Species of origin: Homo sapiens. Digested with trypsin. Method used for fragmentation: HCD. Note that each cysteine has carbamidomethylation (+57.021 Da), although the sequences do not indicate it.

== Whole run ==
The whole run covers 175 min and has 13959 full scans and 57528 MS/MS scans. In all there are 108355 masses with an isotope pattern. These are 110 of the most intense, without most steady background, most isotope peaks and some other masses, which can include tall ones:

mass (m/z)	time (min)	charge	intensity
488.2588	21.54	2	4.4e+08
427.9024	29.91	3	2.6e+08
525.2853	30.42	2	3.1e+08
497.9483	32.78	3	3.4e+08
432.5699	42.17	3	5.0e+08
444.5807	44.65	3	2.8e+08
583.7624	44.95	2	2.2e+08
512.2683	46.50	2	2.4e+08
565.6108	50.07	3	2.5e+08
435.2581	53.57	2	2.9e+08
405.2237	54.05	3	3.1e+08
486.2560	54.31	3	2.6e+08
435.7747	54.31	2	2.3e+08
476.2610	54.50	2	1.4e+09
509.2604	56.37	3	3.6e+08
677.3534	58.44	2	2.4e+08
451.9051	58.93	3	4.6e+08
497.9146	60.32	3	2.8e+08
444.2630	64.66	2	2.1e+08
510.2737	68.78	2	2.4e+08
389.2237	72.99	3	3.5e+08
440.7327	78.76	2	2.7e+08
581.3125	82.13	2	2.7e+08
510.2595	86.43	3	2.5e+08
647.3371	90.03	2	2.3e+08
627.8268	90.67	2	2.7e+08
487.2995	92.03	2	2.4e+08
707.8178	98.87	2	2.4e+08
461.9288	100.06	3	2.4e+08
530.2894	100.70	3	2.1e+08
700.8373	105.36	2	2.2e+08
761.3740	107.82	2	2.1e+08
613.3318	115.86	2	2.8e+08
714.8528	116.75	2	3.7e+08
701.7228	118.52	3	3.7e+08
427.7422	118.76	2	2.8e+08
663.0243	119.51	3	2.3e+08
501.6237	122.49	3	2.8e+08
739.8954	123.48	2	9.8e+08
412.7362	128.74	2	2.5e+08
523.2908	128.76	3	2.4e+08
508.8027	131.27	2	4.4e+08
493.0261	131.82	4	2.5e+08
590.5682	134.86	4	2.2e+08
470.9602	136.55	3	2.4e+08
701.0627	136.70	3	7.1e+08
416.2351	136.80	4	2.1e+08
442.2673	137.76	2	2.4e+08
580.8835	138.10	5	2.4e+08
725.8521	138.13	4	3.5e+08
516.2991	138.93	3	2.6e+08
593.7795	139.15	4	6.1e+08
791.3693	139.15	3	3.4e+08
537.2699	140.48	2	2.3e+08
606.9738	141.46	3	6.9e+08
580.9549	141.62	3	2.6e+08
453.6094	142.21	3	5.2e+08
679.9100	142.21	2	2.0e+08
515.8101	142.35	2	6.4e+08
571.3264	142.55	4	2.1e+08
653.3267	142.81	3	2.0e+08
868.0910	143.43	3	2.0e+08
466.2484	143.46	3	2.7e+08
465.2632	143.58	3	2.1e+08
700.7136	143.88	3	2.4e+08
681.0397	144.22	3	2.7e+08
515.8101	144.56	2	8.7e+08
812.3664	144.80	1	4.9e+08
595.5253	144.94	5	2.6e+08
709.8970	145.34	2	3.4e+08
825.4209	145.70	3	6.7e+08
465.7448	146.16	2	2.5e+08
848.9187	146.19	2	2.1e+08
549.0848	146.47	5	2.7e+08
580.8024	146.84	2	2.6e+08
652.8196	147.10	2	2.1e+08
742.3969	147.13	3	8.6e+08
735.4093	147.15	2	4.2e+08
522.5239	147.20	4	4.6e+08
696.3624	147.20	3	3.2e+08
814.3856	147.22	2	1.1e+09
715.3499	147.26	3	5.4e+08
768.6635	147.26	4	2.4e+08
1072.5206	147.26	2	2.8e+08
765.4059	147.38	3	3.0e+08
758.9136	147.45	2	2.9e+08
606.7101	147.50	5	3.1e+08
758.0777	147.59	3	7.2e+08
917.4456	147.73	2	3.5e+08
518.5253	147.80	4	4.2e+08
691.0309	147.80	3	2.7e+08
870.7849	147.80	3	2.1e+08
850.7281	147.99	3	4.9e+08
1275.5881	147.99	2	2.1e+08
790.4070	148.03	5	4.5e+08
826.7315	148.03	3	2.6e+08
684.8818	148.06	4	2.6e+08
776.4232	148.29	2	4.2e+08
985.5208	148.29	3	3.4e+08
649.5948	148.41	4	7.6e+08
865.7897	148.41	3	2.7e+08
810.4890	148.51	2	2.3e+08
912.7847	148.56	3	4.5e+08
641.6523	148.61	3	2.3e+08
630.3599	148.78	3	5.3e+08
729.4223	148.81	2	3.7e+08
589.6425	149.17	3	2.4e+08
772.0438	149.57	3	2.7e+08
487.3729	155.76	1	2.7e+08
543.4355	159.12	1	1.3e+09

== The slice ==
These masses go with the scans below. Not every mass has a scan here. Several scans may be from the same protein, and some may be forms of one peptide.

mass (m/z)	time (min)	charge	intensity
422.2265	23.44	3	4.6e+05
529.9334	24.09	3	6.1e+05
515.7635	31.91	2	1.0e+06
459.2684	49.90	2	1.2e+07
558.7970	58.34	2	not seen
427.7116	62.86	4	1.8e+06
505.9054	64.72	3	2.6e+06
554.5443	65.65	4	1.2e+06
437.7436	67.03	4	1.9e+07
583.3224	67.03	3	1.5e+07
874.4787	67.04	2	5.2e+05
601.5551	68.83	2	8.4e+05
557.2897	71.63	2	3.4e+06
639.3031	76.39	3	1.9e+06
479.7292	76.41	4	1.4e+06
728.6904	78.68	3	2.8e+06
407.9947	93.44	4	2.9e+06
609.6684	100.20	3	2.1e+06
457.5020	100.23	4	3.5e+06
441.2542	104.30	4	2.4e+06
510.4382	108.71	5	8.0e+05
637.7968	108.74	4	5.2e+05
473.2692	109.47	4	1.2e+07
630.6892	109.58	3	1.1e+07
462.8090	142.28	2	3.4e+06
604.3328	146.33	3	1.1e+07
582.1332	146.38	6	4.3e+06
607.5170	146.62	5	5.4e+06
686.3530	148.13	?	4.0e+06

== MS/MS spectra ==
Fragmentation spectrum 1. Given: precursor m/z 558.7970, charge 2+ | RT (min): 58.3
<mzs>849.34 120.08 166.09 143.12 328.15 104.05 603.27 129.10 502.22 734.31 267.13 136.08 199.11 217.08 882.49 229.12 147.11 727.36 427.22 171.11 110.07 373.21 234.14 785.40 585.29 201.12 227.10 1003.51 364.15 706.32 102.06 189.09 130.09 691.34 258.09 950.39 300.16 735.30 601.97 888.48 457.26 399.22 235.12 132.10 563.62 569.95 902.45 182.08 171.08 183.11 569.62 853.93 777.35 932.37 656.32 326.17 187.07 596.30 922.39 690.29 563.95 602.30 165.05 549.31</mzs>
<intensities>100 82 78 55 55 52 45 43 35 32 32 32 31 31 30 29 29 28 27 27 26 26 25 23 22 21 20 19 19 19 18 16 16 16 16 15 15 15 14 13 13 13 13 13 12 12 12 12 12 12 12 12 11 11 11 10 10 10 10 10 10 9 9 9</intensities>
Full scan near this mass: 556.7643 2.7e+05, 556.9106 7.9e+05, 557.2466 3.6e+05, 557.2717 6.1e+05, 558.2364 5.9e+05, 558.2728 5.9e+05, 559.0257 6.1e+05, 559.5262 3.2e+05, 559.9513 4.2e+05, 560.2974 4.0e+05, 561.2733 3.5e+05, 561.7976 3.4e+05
What each peak is: 129.10 = y1-18; 229.12 = b2; 147.11 = y1; 201.12 = a2; 1003.51 = y9; 130.09 = y1-17; 300.16 = b3; 888.48 = y8
Sequence: IDADINVTQK
P(correct): 0.90
Source protein: Isoform 2 of Rab-like protein 2A (RABL2A, Q9UBK7-2)

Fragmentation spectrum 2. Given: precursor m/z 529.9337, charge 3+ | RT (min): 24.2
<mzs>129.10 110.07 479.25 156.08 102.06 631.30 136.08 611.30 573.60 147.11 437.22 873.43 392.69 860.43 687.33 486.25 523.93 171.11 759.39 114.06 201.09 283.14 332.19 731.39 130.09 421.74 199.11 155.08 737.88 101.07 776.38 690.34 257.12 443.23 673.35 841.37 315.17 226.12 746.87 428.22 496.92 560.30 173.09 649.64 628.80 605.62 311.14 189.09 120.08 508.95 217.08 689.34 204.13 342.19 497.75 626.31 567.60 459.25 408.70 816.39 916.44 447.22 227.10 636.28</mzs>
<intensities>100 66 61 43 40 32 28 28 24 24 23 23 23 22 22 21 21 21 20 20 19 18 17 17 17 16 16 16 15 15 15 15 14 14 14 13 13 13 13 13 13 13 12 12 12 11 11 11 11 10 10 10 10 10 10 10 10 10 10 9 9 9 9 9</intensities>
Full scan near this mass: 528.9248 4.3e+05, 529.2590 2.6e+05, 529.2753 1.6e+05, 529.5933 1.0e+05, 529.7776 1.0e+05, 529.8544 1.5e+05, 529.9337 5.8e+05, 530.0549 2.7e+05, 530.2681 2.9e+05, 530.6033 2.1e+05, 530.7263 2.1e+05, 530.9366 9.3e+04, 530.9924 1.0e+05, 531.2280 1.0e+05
What each peak is: 129.10 = y1-18; 102.06 = immonium E; 147.11 = y1; 437.22 = y8(2+); 873.43 = y8; 523.93 = prec-18(3+); 114.06 = b1; 332.19 = y3; 130.09 = y1-17; 737.88 = y13(2+); 101.07 = immonium Q; 776.38 = y7; 673.35 = y12(2+); 315.17 = y3-17; 560.30 = y5; 628.80 = b11(2+); 689.34 = y6; 204.13 = y2; 447.22 = y4
Sequence: [Acetyl]-AEDKTKPSELDQGK
P(correct): 0.99
Source protein: Isoform 2 of Rab-like protein 2A (RABL2A, Q9UBK7-2) (or a close relative)

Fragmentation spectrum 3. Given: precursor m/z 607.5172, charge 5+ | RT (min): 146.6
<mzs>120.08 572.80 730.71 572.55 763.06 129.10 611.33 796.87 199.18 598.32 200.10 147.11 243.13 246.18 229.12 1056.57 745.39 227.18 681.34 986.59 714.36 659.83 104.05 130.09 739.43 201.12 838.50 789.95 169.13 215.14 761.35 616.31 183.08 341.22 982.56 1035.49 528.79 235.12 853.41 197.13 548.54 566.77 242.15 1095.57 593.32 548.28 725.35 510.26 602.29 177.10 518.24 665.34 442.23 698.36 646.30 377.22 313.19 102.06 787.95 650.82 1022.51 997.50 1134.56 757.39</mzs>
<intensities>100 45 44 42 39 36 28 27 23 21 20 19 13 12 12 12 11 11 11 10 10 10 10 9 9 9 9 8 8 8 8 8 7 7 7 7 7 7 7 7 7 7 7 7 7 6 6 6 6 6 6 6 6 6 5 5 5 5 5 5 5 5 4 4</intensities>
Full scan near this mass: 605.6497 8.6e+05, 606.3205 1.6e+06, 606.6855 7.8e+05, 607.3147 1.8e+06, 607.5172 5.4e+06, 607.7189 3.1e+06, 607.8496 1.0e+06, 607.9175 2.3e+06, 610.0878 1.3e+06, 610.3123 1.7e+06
What each peak is: 120.08 = immonium F; 730.71 = y19(3+); 763.06 = y20(3+); 129.10 = y1-18; 611.33 = y5; 598.32 = b6; 200.10 = b2; 147.11 = y1; 243.13 = int. LE; 246.18 = y2; 229.12 = int. EV; 1056.57 = y9; 745.39 = b7; 104.05 = immonium M; 130.09 = y1-17; 739.43 = y6; 201.12 = int. EV-28; 838.50 = y7; 169.13 = int. PV-28; 215.14 = int. LE-28; 183.08 = b2-17; 528.79 = y9(2+); 235.12 = int. PH; 197.13 = int. PV; 242.15 = int. QL; 1095.57 = y19(2+); 665.34 = y17(3+); 442.23 = b4; 698.36 = y18(3+); 377.22 = y3; 313.19 = b3; 102.06 = immonium E; 997.50 = y17(2+)
Sequence: AQLEVGFPPVMERYTSAVSMVKPHMVK isolated at M+2
P(correct): 0.99
Source protein: Coenzyme Q-binding protein COQ10 homolog A, mitochondrial (COQ10A, Q96MF6)

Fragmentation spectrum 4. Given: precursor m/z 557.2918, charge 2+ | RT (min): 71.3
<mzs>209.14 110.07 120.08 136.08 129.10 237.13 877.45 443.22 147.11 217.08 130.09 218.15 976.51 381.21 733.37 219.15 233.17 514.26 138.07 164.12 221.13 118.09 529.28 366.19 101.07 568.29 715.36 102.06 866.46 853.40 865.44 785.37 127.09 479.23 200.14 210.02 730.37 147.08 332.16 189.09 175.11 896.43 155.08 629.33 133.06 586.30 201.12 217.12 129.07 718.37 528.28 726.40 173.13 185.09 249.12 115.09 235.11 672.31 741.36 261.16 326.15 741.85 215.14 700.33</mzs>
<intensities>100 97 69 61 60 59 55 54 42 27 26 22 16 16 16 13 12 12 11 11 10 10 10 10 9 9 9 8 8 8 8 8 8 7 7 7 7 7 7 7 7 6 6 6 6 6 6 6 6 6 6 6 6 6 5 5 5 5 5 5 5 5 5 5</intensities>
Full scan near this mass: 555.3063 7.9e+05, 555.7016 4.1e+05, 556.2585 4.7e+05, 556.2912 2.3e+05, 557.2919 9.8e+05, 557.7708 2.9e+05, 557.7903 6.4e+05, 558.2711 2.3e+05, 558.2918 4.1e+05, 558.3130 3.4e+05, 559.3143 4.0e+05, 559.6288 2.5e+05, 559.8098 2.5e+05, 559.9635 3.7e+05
What each peak is: 209.14 = a2; 110.07 = immonium H; 120.08 = immonium F; 136.08 = immonium Y; 129.10 = y1-18; 237.13 = b2; 877.45 = y7; 147.11 = y1; 130.09 = y1-17; 218.15 = y2; 976.51 = y8; 381.21 = y3; 733.37 = b6; 221.13 = int. FT-28; 366.19 = b3-18; 568.29 = b5-18; 715.36 = b6-18; 200.14 = y2-18; 730.37 = y6; 896.43 = b7; 629.33 = y5; 586.30 = b5; 201.12 = y2-17; 528.28 = y4; 249.12 = int. FT; 235.11 = int. YA
Sequence: HVFTTFYAK
P(correct): 0.99
Source protein: Transmembrane protein 70, mitochondrial (TMEM70, Q9BUB7)
Looks chimeric with: SELPSSAPGGGGV [z=2] - 118.09 = y1; 175.11 = y2; 217.08 = b2; 443.22 = y6; 514.26 = y7; 672.31 = b7; 785.37 = y10

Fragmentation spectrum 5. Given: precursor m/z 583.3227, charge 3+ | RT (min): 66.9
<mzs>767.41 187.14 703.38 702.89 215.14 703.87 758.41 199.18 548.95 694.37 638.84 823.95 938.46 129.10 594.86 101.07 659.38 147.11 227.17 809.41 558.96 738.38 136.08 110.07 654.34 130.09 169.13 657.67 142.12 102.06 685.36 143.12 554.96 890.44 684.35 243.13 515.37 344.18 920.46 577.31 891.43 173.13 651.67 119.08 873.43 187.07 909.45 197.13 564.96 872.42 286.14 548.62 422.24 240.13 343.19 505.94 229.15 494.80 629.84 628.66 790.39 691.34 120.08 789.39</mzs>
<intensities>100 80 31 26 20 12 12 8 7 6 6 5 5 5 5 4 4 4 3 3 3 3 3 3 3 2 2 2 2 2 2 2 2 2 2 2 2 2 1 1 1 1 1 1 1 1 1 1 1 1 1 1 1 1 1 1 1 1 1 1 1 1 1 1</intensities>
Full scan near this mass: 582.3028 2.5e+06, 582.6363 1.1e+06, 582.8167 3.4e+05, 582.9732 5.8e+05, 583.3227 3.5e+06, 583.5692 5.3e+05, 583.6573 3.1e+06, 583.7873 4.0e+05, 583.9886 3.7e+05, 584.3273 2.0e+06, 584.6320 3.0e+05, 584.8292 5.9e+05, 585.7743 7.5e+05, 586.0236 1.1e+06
What each peak is: 767.41 = y13(2+); 187.14 = a2; 702.89 = y12(2+); 215.14 = b2; 758.41 = y13-18(2+); 823.95 = y14(2+); 129.10 = y1-18; 594.86 = y10(2+); 659.38 = y11(2+); 147.11 = y1; 130.09 = y1-17; 102.06 = immonium E; 243.13 = int. IE; 515.37 = y4; 344.18 = b3; 197.13 = b2-18; 494.80 = y8(2+)
Sequence: TIESETVRTSEVLRK
P(correct): 0.99
Source protein: Mitochondrial import inner membrane translocase subunit TIM44 (TIMM44, O43615)

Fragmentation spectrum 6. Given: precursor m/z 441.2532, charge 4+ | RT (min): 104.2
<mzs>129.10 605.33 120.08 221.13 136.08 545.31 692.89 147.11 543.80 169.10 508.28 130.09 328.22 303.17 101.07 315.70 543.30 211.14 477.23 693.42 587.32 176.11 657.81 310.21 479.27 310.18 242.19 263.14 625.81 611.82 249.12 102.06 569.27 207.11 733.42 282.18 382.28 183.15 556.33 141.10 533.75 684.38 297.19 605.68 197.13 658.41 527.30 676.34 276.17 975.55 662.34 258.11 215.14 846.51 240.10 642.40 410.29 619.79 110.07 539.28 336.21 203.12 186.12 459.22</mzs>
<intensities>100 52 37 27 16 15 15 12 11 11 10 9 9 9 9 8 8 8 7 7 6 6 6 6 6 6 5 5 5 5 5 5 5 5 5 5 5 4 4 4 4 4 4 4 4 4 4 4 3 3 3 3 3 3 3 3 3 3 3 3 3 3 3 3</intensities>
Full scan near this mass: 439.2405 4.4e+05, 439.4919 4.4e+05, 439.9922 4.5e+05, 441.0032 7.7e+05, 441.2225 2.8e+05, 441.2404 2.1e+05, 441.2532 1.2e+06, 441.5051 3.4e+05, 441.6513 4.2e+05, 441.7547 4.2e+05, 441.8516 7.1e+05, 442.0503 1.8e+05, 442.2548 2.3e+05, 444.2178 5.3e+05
What each peak is: nothing assigned
Sequence: unassigned
Seems to contain ions of: TFKPAIQELKPPTYK [z=4] - 147.11 = y1; 249.12 = b2; 310.18 = y2; 508.28 = y4; 545.31 = b5; 605.33 = y5; 733.42 = y6; 846.51 = y7; 975.55 = y8

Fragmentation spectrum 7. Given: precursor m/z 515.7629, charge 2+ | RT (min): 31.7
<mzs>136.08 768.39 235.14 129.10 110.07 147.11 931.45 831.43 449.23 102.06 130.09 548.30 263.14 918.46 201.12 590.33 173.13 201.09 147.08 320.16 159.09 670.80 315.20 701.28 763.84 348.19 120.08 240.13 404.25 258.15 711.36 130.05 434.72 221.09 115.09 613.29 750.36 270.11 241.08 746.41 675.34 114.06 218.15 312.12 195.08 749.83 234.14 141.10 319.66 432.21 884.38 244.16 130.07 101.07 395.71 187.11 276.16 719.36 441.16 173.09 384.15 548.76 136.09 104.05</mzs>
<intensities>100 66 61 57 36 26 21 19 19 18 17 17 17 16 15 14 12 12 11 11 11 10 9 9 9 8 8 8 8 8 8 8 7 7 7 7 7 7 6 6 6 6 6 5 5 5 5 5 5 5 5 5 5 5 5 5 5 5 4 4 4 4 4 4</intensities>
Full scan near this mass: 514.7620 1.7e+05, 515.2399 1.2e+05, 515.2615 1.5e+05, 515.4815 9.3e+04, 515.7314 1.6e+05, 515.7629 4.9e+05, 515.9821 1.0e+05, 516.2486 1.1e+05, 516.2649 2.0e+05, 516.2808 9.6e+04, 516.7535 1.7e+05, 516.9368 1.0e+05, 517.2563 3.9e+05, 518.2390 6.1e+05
What each peak is: 136.08 = immonium Y; 768.39 = y7; 235.14 = a2; 129.10 = y1-18; 147.11 = y1; 931.45 = y8; 449.23 = y4; 130.09 = y1-17; 548.30 = y5; 263.14 = b2; 201.12 = int. VT; 173.13 = int. VT-28; 320.16 = b3; 348.19 = y3; 711.36 = y6; 221.09 = int. YG; 234.14 = y2; 432.21 = y4-17; 384.15 = int. YGY
Sequence: VYGYVTNSK
P(correct): 0.99
Source protein: Trafficking protein particle complex subunit 2-like protein (TRAPPC2L, Q9UL33)

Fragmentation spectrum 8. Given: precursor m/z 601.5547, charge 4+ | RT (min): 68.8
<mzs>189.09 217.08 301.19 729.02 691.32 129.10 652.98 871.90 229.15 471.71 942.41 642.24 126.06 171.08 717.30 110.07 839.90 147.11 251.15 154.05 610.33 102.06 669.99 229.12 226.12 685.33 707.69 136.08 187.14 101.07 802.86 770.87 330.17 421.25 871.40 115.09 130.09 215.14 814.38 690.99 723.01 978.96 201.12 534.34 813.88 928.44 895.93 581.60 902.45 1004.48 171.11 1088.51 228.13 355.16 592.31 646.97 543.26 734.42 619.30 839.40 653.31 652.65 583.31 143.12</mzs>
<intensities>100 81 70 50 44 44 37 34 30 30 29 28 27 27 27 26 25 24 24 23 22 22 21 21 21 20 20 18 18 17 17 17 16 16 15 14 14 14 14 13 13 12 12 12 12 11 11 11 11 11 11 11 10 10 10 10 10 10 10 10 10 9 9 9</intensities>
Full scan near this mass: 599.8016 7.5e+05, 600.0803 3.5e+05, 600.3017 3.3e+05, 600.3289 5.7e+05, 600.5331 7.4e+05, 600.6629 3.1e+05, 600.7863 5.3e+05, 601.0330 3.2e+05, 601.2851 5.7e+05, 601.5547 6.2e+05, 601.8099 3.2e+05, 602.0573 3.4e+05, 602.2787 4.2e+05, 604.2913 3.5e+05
What each peak is: 301.19 = y3; 129.10 = y1-18; 471.71 = y9(2+); 942.41 = y9; 642.24 = int. PQGDED; 717.30 = y7; 110.07 = immonium H; 147.11 = y1; 251.15 = b2; 610.33 = b11(2+); 102.06 = immonium E; 101.07 = immonium Q; 421.25 = b4; 130.09 = y1-17; 534.34 = b5; 734.42 = b7
Sequence: IHGIIAEENKNLQPQGDEDPGK isolated at M+1
P(correct): 0.90
Source protein: TBC1 domain family member 9B (TBC1D9B, Q66K14)

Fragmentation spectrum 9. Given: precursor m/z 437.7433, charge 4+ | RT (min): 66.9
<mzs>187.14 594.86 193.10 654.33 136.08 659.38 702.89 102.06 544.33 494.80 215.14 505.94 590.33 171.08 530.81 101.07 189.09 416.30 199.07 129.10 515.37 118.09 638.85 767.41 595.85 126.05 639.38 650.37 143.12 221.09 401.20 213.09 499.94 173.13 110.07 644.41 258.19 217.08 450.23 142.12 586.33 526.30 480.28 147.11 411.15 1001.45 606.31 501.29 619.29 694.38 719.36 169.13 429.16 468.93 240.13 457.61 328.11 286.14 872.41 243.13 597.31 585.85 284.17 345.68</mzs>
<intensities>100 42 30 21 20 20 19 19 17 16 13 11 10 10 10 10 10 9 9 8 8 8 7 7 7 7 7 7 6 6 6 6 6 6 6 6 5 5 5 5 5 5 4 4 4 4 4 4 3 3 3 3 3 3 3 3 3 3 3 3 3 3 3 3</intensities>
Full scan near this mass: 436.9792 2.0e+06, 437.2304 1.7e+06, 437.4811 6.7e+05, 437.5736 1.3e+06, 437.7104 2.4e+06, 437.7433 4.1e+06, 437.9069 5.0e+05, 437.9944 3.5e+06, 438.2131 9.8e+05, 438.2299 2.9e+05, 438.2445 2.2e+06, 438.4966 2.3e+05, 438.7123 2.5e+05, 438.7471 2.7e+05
The same neutral mass as scan 5, at another charge and at about the same time. Recurring here: that scan's b2, y1, y4, y8(2+), y10(2+), y11(2+), y12(2+) and y13(2+).
What each peak is: 187.14 = a2; 594.86 = y10(2+); 659.38 = y11(2+); 702.89 = y12(2+); 102.06 = immonium E; 544.33 = y9(2+); 494.80 = y8(2+); 215.14 = b2; 171.08 = int. TS-18; 189.09 = int. TS; 416.30 = y3; 199.07 = int. ES-18; 129.10 = y1-18; 515.37 = y4; 767.41 = y13(2+); 650.37 = y11-18(2+); 644.41 = y5; 258.19 = y4(2+); 217.08 = int. ES; 147.11 = y1; 694.38 = y12-17(2+); 468.93 = y12(3+); 243.13 = int. IE; 585.85 = y10-18(2+)
Sequence: TIESETVRTSEVLRK
P(correct): 0.99
Source protein: Mitochondrial import inner membrane translocase subunit TIM44 (TIMM44, O43615)

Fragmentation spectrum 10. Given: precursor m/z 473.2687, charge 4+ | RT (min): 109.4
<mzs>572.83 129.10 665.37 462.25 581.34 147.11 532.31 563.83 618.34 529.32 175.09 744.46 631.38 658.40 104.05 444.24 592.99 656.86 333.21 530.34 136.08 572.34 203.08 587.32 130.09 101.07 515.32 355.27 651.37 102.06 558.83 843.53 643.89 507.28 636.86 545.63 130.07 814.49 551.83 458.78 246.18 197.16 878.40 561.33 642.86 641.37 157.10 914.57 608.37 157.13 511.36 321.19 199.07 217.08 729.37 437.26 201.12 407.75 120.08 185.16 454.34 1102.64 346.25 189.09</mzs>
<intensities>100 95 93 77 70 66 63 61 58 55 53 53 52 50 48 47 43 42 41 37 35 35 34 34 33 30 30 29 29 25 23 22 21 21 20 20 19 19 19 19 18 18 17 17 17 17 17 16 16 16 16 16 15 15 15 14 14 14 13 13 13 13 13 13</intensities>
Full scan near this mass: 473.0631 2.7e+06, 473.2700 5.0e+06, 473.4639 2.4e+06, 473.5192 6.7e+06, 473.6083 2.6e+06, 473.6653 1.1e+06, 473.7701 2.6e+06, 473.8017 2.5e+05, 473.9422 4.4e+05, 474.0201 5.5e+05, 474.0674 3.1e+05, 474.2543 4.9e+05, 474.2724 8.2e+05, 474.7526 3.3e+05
What each peak is: 572.83 = b11(2+); 129.10 = y1-18; 665.37 = b13(2+); 462.25 = y4; 147.11 = y1; 563.83 = b11-18(2+); 618.34 = y6; 529.32 = b10(2+); 444.24 = y4-18; 592.99 = y17(3+); 656.86 = b13-17(2+); 333.21 = y3; 130.09 = y1-17; 101.07 = immonium Q; 102.06 = immonium E; 636.86 = b12(2+); 246.18 = y2; 561.33 = y5; 157.10 = int. GV; 199.07 = int. ES-18; 217.08 = int. ES; 729.37 = y7-17; 437.26 = b8(2+); 201.12 = int. LS; 120.08 = immonium F; 189.09 = int. ES-28
Sequence: LGRTAAFRALSQGVESVK
P(correct): 0.99
Source protein: Mitochondrial import inner membrane translocase subunit TIM44 (TIMM44, O43615)

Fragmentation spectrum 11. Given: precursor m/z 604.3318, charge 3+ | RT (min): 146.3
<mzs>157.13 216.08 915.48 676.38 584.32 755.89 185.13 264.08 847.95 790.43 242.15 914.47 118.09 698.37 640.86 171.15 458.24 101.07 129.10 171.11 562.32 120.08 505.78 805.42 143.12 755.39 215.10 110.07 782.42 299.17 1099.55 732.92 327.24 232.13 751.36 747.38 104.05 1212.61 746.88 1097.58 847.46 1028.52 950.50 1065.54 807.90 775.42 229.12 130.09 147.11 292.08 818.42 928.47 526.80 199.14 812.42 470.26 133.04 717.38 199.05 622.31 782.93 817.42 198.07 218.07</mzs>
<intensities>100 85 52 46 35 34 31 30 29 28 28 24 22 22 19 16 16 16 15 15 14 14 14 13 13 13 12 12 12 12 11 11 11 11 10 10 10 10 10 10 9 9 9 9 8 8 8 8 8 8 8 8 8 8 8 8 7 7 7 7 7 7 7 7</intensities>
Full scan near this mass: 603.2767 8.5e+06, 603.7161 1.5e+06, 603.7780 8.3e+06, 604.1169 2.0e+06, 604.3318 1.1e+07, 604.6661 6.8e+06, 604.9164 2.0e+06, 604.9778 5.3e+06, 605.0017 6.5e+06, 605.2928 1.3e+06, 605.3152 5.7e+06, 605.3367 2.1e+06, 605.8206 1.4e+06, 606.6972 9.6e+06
What each peak is: 157.13 = a2; 676.38 = b12(2+); 185.13 = b2; 790.43 = b14(2+); 242.15 = b3; 118.09 = y1; 101.07 = immonium Q; 562.32 = b10(2+); 120.08 = immonium F; 505.78 = b9(2+); 805.42 = y14-17(2+); 215.10 = y2-17; 110.07 = immonium H; 299.17 = int. GLQ; 732.92 = b13(2+); 232.13 = y2; 847.46 = b15(2+); 470.26 = y8-18(2+)
Sequence: ALGLQFHSRILDIDNV
P(correct): 0.99
Source protein: Mitochondrial import inner membrane translocase subunit TIM44 (TIMM44, O43615)

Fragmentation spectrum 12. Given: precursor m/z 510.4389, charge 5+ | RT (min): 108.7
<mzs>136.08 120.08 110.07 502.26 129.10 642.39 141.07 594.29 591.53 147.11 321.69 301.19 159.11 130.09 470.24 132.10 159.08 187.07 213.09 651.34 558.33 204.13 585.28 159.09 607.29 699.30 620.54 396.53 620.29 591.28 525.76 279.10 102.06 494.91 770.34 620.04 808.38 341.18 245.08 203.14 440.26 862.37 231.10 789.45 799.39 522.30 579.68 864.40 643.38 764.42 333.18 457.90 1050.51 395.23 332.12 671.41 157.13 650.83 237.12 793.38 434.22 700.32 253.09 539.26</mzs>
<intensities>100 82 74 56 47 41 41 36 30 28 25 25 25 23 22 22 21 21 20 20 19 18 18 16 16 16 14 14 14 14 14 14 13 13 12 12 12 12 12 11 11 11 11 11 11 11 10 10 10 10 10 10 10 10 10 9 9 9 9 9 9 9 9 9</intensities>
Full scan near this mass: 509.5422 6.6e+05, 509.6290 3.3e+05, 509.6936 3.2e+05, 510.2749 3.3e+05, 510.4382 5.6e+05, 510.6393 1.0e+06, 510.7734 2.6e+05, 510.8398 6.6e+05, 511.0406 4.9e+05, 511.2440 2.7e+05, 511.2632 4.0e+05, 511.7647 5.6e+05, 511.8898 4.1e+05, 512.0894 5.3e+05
What each peak is: 136.08 = immonium Y; 110.07 = immonium H; 129.10 = y1-18; 594.29 = y10(2+); 147.11 = y1; 130.09 = y1-17; 470.24 = y4; 159.08 = a2; 187.07 = b2; 204.13 = y2; 585.28 = y10-18(2+); 159.09 = immonium W; 607.29 = y5; 396.53 = y10(3+); 525.76 = y9(2+); 279.10 = int. DY; 102.06 = immonium E; 770.34 = b6; 808.38 = y14(2+); 245.08 = int. DE; 864.40 = y7; 333.18 = y3; 457.90 = y12(3+); 1050.51 = y9; 332.12 = b3-18; 650.83 = y11(2+); 793.38 = y6; 434.22 = y11(3+); 539.26 = y14(3+)
Sequence: ADYRYTYDEAIHSVAWHHEGK
P(correct): 0.99
Source protein: Syntaxin-binding protein 5 (STXBP5, Q5T5C0)

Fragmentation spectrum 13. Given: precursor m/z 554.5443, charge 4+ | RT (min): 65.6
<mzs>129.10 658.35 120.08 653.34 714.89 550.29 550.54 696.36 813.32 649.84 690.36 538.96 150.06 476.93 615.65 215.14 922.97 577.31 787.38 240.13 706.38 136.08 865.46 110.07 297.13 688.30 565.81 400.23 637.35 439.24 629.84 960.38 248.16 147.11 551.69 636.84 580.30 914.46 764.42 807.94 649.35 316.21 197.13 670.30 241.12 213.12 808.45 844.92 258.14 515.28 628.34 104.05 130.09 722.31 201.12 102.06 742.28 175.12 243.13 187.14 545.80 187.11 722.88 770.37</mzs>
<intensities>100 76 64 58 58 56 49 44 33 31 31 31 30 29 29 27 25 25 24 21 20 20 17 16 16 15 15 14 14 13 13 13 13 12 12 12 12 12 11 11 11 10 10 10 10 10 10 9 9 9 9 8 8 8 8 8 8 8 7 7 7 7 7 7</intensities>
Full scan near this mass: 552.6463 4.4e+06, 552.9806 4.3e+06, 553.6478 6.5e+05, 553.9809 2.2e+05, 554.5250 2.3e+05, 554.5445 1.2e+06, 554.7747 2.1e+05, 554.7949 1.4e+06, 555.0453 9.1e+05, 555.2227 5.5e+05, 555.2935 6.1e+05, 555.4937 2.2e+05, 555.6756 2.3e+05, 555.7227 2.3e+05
What each peak is: 658.35 = y11(2+); 653.34 = y17(3+); 714.89 = y12(2+); 550.29 = prec-17(4+); 550.54 = prec-17(4+) M+1; 696.36 = y18(3+); 649.84 = y11-17(2+); 538.96 = y14(3+); 476.93 = y12(3+); 615.65 = y16(3+); 215.14 = int. EI-28; 922.97 = y16(2+); 577.31 = y15(3+); 787.38 = b7; 240.13 = b2-18; 706.38 = y12-17(2+); 136.08 = immonium Y; 865.46 = y15(2+); 565.81 = y9(2+); 400.23 = y3; 439.24 = y11(3+); 629.84 = y10(2+); 914.46 = y16-17(2+); 764.42 = y13(2+); 807.94 = y14(2+); 649.35 = y11-18(2+); 670.30 = b6-18; 241.12 = b2-17; 258.14 = b2; 515.28 = y8(2+); 102.06 = immonium E; 175.12 = y1; 243.13 = int. EI; 187.11 = int. SV
Sequence: KEIDDSVLGQTGPYRRPQR
P(correct): 0.99
Source protein: Mitochondrial import inner membrane translocase subunit TIM44 (TIMM44, O43615)

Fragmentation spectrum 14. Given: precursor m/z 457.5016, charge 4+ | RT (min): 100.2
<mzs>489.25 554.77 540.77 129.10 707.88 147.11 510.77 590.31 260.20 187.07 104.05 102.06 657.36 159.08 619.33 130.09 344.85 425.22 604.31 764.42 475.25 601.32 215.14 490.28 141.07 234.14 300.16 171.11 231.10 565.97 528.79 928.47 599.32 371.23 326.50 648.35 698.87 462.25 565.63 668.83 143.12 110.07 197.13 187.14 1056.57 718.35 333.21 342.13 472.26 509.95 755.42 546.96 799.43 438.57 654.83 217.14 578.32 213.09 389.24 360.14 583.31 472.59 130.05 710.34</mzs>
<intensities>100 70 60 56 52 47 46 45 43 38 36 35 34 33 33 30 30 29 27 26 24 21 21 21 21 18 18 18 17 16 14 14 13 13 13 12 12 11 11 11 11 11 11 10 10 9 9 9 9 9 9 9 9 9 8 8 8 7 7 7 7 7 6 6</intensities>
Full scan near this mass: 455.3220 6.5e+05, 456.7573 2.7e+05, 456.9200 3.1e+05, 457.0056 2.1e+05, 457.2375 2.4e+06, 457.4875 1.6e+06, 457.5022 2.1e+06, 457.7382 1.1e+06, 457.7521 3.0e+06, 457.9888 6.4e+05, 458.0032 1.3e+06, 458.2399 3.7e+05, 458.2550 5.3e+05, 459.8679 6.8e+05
What each peak is: 129.10 = y1-18; 707.88 = y13(2+); 147.11 = y1; 102.06 = immonium E; 657.36 = y12(2+); 130.09 = y1-17; 764.42 = y14(2+); 234.14 = y2; 300.16 = b3; 171.11 = b2; 528.79 = y9(2+); 928.47 = y8; 599.32 = y5; 648.35 = y12-18(2+); 698.87 = y13-18(2+); 462.25 = y4; 143.12 = a2; 110.07 = immonium H; 1056.57 = y9; 333.21 = y3; 472.26 = y13(3+); 509.95 = y14(3+); 755.42 = y14-18(2+); 799.43 = y7; 438.57 = y12(3+); 578.32 = y10(2+)
Sequence: LGELTGTVKESLHEVSK
P(correct): 0.99
Source protein: Mitochondrial import inner membrane translocase subunit TIM44 (TIMM44, O43615)

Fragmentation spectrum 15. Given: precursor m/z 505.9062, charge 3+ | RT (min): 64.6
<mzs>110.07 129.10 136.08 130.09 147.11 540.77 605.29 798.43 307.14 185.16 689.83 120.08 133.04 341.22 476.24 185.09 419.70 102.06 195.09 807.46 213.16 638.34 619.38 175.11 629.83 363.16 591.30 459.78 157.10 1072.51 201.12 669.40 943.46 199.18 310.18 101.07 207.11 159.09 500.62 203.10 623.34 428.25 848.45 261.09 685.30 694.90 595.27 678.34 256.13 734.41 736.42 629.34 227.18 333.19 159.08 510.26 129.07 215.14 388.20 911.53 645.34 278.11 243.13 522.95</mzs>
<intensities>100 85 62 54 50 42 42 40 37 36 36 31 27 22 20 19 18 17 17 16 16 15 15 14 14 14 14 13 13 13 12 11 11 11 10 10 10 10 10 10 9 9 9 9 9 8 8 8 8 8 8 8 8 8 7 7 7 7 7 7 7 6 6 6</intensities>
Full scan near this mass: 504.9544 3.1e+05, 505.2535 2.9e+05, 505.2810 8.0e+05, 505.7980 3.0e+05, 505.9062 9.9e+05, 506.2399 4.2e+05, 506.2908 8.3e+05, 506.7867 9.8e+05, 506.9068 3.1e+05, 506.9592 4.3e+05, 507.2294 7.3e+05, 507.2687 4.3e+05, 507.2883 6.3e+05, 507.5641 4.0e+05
What each peak is: 110.07 = immonium H; 129.10 = y1-18; 130.09 = y1-17; 147.11 = y1; 540.77 = b9(2+); 605.29 = b10(2+); 307.14 = y2; 689.83 = y11(2+); 133.04 = immonium C(cam); 476.24 = b8(2+); 419.70 = b7(2+); 102.06 = immonium E; 195.09 = b2; 363.16 = b6(2+); 685.30 = b11(2+)
Sequence: HGCVRDLLEECK
P(correct): 0.99
Source protein: Ubiquitin carboxyl-terminal hydrolase 7 (USP7, Q93009)

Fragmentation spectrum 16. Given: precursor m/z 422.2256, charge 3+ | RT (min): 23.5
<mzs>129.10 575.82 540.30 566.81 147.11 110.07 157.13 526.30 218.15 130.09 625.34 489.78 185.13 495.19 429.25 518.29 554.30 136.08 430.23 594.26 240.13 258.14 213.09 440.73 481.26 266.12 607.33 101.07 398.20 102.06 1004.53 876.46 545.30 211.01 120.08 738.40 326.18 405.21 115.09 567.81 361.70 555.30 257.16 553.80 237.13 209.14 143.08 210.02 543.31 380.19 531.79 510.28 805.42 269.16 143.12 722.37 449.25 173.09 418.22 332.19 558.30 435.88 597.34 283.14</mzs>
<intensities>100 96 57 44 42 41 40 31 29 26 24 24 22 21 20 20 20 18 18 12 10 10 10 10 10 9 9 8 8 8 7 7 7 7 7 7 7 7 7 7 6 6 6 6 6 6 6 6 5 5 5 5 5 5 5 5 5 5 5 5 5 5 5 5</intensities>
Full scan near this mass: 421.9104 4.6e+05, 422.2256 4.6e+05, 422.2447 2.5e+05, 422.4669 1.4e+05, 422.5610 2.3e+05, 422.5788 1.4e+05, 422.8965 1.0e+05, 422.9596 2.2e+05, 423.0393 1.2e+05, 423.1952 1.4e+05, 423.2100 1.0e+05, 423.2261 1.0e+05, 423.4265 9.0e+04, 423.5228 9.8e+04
What each peak is: 129.10 = y1-18; 147.11 = y1; 110.07 = immonium H; 218.15 = y2; 130.09 = y1-17; 495.19 = b4; 430.23 = y4; 594.26 = b5; 266.12 = b2; 101.07 = immonium Q; 555.30 = y10-18(2+); 543.31 = y5; 418.22 = b7(2+)
Sequence: HQNDVKIPDAK
P(correct): 0.99
Source protein: Transmembrane protein 70, mitochondrial (TMEM70, Q9BUB7)

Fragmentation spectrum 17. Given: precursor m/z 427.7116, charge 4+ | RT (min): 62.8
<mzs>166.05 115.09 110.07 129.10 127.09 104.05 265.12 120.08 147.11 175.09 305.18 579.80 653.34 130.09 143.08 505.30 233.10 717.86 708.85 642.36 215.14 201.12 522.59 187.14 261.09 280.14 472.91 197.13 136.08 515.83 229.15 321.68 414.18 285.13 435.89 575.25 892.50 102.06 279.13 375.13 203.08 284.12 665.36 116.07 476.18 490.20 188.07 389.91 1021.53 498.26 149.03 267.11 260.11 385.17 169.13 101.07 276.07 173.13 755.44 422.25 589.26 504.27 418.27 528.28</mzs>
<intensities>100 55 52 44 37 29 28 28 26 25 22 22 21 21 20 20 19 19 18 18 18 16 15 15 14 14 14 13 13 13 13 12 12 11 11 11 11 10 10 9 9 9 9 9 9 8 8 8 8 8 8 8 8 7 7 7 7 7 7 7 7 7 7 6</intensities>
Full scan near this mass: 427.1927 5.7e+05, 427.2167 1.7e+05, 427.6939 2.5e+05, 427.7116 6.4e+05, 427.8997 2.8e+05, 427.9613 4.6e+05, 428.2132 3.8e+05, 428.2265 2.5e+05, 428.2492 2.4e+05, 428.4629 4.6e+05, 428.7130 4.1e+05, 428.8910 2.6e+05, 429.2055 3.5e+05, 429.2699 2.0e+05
What each peak is: 115.09 = a2; 110.07 = immonium H; 129.10 = y1-18; 104.05 = immonium M; 120.08 = immonium F; 147.11 = y1; 175.09 = int. AM-28; 305.18 = y3; 579.80 = y10(2+); 653.34 = y11(2+); 130.09 = y1-17; 143.08 = b2; 505.30 = y5; 233.10 = int. ME-28; 717.86 = y12(2+); 708.85 = y12-18(2+); 642.36 = y6; 201.12 = y4-17(2+); 522.59 = y13(3+); 261.09 = int. ME; 321.68 = y6(2+); 414.18 = int. EFH; 285.13 = int. FH; 435.89 = y11(3+); 892.50 = y8; 102.06 = immonium E; 203.08 = int. AM; 116.07 = y2-17(2+); 1021.53 = y9; 267.11 = int. HE; 755.44 = y7; 418.27 = y4
Sequence: AAMEFHEHLHSIGTK
P(correct): 0.99
Source protein: Inactive phospholipase C-like protein 2 (PLCL2, Q9UPR0)

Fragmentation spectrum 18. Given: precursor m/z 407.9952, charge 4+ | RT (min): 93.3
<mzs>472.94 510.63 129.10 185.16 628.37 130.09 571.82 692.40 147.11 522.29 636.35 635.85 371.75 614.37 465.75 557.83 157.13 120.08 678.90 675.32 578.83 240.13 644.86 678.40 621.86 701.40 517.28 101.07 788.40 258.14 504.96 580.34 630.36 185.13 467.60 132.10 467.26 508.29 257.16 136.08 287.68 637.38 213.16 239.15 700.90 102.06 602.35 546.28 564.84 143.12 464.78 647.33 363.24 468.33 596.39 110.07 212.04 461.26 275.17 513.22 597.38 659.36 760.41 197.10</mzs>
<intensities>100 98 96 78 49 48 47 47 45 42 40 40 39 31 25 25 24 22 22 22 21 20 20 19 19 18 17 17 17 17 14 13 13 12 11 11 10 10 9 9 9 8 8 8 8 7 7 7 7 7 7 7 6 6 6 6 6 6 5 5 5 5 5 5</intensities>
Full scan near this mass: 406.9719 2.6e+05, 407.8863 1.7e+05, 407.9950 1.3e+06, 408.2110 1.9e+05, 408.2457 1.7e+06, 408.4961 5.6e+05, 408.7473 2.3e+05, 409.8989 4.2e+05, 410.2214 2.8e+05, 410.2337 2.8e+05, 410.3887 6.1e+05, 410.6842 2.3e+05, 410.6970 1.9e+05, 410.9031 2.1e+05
What each peak is: 472.94 = y13(3+); 510.63 = y14(3+); 129.10 = y1-18; 185.16 = a2; 628.37 = b12(2+); 130.09 = y1-17; 571.82 = b11(2+); 147.11 = y1; 371.75 = y6(2+); 120.08 = immonium F; 701.40 = b7; 101.07 = immonium Q; 258.14 = y2-17; 257.16 = y2-18; 213.16 = b2; 102.06 = immonium E; 602.35 = y11(2+); 464.78 = y8(2+); 363.24 = y6-17(2+); 468.33 = int. VRLV; 275.17 = y2
Sequence: VIGRGAFGEVRLVQK
P(correct): 0.99
Source protein: Serine/threonine-protein kinase 38-like (STK38L, Q9Y2H1) (or a close relative)

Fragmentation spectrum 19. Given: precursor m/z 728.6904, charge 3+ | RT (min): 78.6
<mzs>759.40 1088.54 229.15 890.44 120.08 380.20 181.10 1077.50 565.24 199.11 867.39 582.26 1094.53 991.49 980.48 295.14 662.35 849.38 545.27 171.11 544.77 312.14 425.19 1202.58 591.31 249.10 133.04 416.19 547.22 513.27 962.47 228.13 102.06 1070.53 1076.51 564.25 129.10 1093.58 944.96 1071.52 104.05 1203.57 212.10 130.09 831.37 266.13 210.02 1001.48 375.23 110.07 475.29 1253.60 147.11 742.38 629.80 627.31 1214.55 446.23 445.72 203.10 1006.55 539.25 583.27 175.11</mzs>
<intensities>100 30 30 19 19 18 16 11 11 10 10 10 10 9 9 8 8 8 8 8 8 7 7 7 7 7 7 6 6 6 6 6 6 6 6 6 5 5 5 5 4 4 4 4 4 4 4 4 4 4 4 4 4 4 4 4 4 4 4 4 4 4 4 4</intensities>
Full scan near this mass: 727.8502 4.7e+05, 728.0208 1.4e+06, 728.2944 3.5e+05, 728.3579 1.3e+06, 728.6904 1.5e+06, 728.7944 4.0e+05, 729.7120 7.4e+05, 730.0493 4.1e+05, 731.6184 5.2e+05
What each peak is: 1077.50 = b10; 849.38 = b8; 545.27 = y10-18(2+); 425.19 = b8(2+); 133.04 = immonium C(cam); 416.19 = b8-18(2+); 962.47 = b9; 102.06 = immonium E; 129.10 = y1-18; 104.05 = immonium M; 130.09 = y1-17; 831.37 = b8-18; 147.11 = y1; 539.25 = b10(2+)
Sequence: KISSASDCIN[Deamidated]SMVEGSELKK
P(correct): 0.35
Not ruled out: KISSASDCINSMVEGSELKK isolated at M+1 (prob. 0.20)
Source protein: Inactive phospholipase C-like protein 2 (PLCL2, Q9UPR0), if the peptide is right

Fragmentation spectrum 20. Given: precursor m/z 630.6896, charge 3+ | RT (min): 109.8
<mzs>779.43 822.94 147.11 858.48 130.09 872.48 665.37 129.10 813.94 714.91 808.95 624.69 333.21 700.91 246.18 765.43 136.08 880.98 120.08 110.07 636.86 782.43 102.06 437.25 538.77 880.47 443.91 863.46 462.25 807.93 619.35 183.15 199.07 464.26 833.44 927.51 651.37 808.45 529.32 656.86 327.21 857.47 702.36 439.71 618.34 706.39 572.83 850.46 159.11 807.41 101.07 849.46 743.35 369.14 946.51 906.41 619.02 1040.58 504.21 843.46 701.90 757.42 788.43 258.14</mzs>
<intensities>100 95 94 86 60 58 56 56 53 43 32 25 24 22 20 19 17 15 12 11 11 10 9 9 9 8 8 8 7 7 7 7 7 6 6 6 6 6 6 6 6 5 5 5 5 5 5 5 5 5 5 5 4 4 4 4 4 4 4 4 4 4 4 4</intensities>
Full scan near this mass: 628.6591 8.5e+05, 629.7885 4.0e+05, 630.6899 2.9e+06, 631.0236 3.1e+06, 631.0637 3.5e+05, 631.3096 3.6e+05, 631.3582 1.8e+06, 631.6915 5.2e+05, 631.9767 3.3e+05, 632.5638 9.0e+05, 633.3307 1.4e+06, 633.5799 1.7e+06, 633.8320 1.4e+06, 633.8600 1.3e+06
Same neutral mass as scan 10, at another charge and at about the same time. Shared peaks include scan 10's b11(2+), b12(2+), b13(2+), y1, y2, y3, y4 and y6.
What each peak is: 779.43 = b15(2+); 822.94 = b16(2+); 147.11 = y1; 130.09 = y1-17; 872.48 = b17(2+); 665.37 = b13(2+); 129.10 = y1-18; 813.94 = b16-18(2+); 714.91 = b14(2+); 624.69 = prec-18(3+); 333.21 = y3; 246.18 = y2; 880.98 = y17-17(2+) M+1; 120.08 = immonium F; 636.86 = b12(2+); 782.43 = y15(2+); 102.06 = immonium E; 437.25 = b8(2+); 880.47 = y17-17(2+); 863.46 = b17-18(2+); 462.25 = y4; 464.26 = b9-17(2+); 833.44 = y8; 927.51 = b9-17; 529.32 = b10(2+); 656.86 = b13-17(2+); 327.21 = b3; 618.34 = y6; 706.39 = b14-17(2+); 572.83 = b11(2+); 101.07 = immonium Q; 946.51 = y9
Sequence: LGRTAAFRALSQGVESVK
P(correct): 0.99
Source protein: Mitochondrial import inner membrane translocase subunit TIM44 (TIMM44, O43615)

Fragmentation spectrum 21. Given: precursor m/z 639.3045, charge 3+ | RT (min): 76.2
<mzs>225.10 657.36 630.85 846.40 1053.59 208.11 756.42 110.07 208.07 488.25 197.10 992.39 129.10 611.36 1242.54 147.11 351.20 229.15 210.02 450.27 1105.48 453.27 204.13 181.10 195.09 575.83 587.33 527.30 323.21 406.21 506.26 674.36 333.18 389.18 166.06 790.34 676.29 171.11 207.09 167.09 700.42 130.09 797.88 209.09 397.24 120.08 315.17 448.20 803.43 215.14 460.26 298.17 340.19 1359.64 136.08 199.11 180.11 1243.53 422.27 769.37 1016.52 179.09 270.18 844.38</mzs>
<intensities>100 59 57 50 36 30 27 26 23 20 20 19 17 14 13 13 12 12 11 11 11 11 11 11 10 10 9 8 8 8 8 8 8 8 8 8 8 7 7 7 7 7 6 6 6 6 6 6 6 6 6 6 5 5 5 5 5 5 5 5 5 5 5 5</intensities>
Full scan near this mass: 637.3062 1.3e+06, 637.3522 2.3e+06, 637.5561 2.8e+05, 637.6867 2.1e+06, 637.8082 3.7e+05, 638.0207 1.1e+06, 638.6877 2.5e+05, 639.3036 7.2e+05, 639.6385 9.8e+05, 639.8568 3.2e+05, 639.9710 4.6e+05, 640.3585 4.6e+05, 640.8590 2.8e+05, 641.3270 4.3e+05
What each peak is: 225.10 = b2; 846.40 = y16(2+); 110.07 = immonium H; 197.10 = a2; 992.39 = y9; 129.10 = y1-18; 1242.54 = y11; 147.11 = y1; 351.20 = int. PGPV; 450.27 = int. PGPVV; 1105.48 = y10; 204.13 = y2; 587.33 = int. PGPVVH; 406.21 = b8(2+); 674.36 = b7; 333.18 = y3; 790.34 = y7; 676.29 = y6; 207.09 = b2-18; 167.09 = y3(2+); 130.09 = y1-17; 797.88 = y15(2+); 315.17 = y3-18; 448.20 = y4; 769.37 = y14(2+)
Sequence: SHPGPVVHISDNPMDEGK
P(correct): 0.99
Source protein: Syntaxin-binding protein 5 (STXBP5, Q5T5C0)

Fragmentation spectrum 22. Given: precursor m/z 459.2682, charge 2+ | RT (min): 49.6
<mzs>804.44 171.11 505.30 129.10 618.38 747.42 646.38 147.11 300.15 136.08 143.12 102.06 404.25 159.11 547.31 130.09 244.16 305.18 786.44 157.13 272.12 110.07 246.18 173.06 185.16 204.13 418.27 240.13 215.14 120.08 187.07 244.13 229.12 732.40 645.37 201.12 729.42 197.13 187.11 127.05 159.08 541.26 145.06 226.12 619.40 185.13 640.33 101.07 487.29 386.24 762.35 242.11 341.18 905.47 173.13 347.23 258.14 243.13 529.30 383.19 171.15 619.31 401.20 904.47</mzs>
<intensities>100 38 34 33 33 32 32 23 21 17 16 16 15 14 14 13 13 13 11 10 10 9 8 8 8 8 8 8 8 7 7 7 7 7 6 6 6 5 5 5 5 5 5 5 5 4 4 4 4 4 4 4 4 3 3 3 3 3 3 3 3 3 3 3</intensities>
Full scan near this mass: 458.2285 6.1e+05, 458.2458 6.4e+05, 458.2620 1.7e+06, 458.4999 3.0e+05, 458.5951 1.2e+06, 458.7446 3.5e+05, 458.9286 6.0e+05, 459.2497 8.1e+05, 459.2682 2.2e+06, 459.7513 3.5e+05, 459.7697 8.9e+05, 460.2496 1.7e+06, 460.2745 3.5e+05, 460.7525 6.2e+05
Against scan 14, this peptide measures about 909.46 Da lighter. Shared peaks include that scan's b2, b3 and y1.
What each peak is: 804.44 = y8; 171.11 = b2; 505.30 = y5; 129.10 = y1-18; 618.38 = y6; 747.42 = y7; 147.11 = y1; 300.15 = b3; 143.12 = a2; 102.06 = immonium E; 404.25 = y4; 130.09 = y1-17; 786.44 = y8-18; 246.18 = y2; 240.13 = int. GTV-18; 215.14 = int. LT; 187.07 = int. GE; 201.12 = int. TV; 197.13 = int. LT-18; 159.08 = int. TG; 487.29 = y5-18; 386.24 = y4-18; 173.13 = int. TV-28; 347.23 = y3; 258.14 = int. GTV; 243.13 = int. EL; 401.20 = int. GELT
Sequence: LGELTGTVK
P(correct): 0.99
Source protein: Mitochondrial import inner membrane translocase subunit TIM44 (TIMM44, O43615)

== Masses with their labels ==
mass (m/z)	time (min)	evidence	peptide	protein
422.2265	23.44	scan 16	HQNDVKIPDAK	TMEM70
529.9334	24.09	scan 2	[Acetyl]-AEDKTKPSELDQGK	RABL2A (or a close relative)
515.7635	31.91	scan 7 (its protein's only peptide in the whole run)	VYGYVTNSK	TRAPPC2L (rests on one peptide)
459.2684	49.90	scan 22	LGELTGTVK	TIMM44
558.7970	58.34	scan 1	IDADINVTQK	RABL2A
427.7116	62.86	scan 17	AAMEFHEHLHSIGTK	PLCL2
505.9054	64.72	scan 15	HGCVRDLLEECK	USP7
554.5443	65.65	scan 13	KEIDDSVLGQTGPYRRPQR	TIMM44
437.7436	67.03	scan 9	TIESETVRTSEVLRK	TIMM44
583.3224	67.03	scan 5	TIESETVRTSEVLRK	TIMM44
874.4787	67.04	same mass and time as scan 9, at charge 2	TIESETVRTSEVLRK	TIMM44
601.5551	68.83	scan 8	IHGIIAEENKNLQPQGDEDPGK isolated at M+1	TBC1D9B
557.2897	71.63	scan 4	HVFTTFYAK	TMEM70
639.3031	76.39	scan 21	SHPGPVVHISDNPMDEGK	STXBP5
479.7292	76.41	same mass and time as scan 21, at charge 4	SHPGPVVHISDNPMDEGK	STXBP5
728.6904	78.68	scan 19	KISSASDCIN[Deamidated]SMVEGSELKK (only a guess)	PLCL2, if the peptide is right
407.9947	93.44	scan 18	VIGRGAFGEVRLVQK	STK38L (or a close relative)
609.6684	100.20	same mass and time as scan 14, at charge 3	LGELTGTVKESLHEVSK	TIMM44
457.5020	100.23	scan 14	LGELTGTVKESLHEVSK	TIMM44
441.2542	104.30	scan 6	no label	-
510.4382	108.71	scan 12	ADYRYTYDEAIHSVAWHHEGK	STXBP5
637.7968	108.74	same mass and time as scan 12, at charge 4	ADYRYTYDEAIHSVAWHHEGK	STXBP5
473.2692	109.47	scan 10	LGRTAAFRALSQGVESVK	TIMM44
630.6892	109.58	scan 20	LGRTAAFRALSQGVESVK	TIMM44
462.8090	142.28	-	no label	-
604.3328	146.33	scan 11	ALGLQFHSRILDIDNV	TIMM44
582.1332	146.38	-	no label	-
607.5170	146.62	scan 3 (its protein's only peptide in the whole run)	AQLEVGFPPVMERYTSAVSMVKPHMVK isolated at M+2	COQ10A (rests on one peptide)
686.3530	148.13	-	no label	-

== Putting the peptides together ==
- Scans 1 and 2: 2 peptides of Isoform 2 of Rab-like protein 2A (RABL2A, Q9UBK7-2). These scans cover residues 2-15 and 135-144 of its 229 residues. 1 of the peptides could also come from a close relative.
- Scans 4 and 16: 2 peptides of Transmembrane protein 70, mitochondrial (TMEM70, Q9BUB7). These scans cover residues 196-215 of its 260 residues.
- Scans 5, 9, 10, 11, 13, 14, 20 and 22: 6 peptides of Mitochondrial import inner membrane translocase subunit TIM44 (TIMM44, O43615). These scans cover residues 106-120, 122-138, 170-206 and 360-375 of its 452 residues.
- Scans 12 and 21: 2 peptides of Syntaxin-binding protein 5 (STXBP5, Q5T5C0). These scans cover residues 193-210 and 230-250 of its 1151 residues.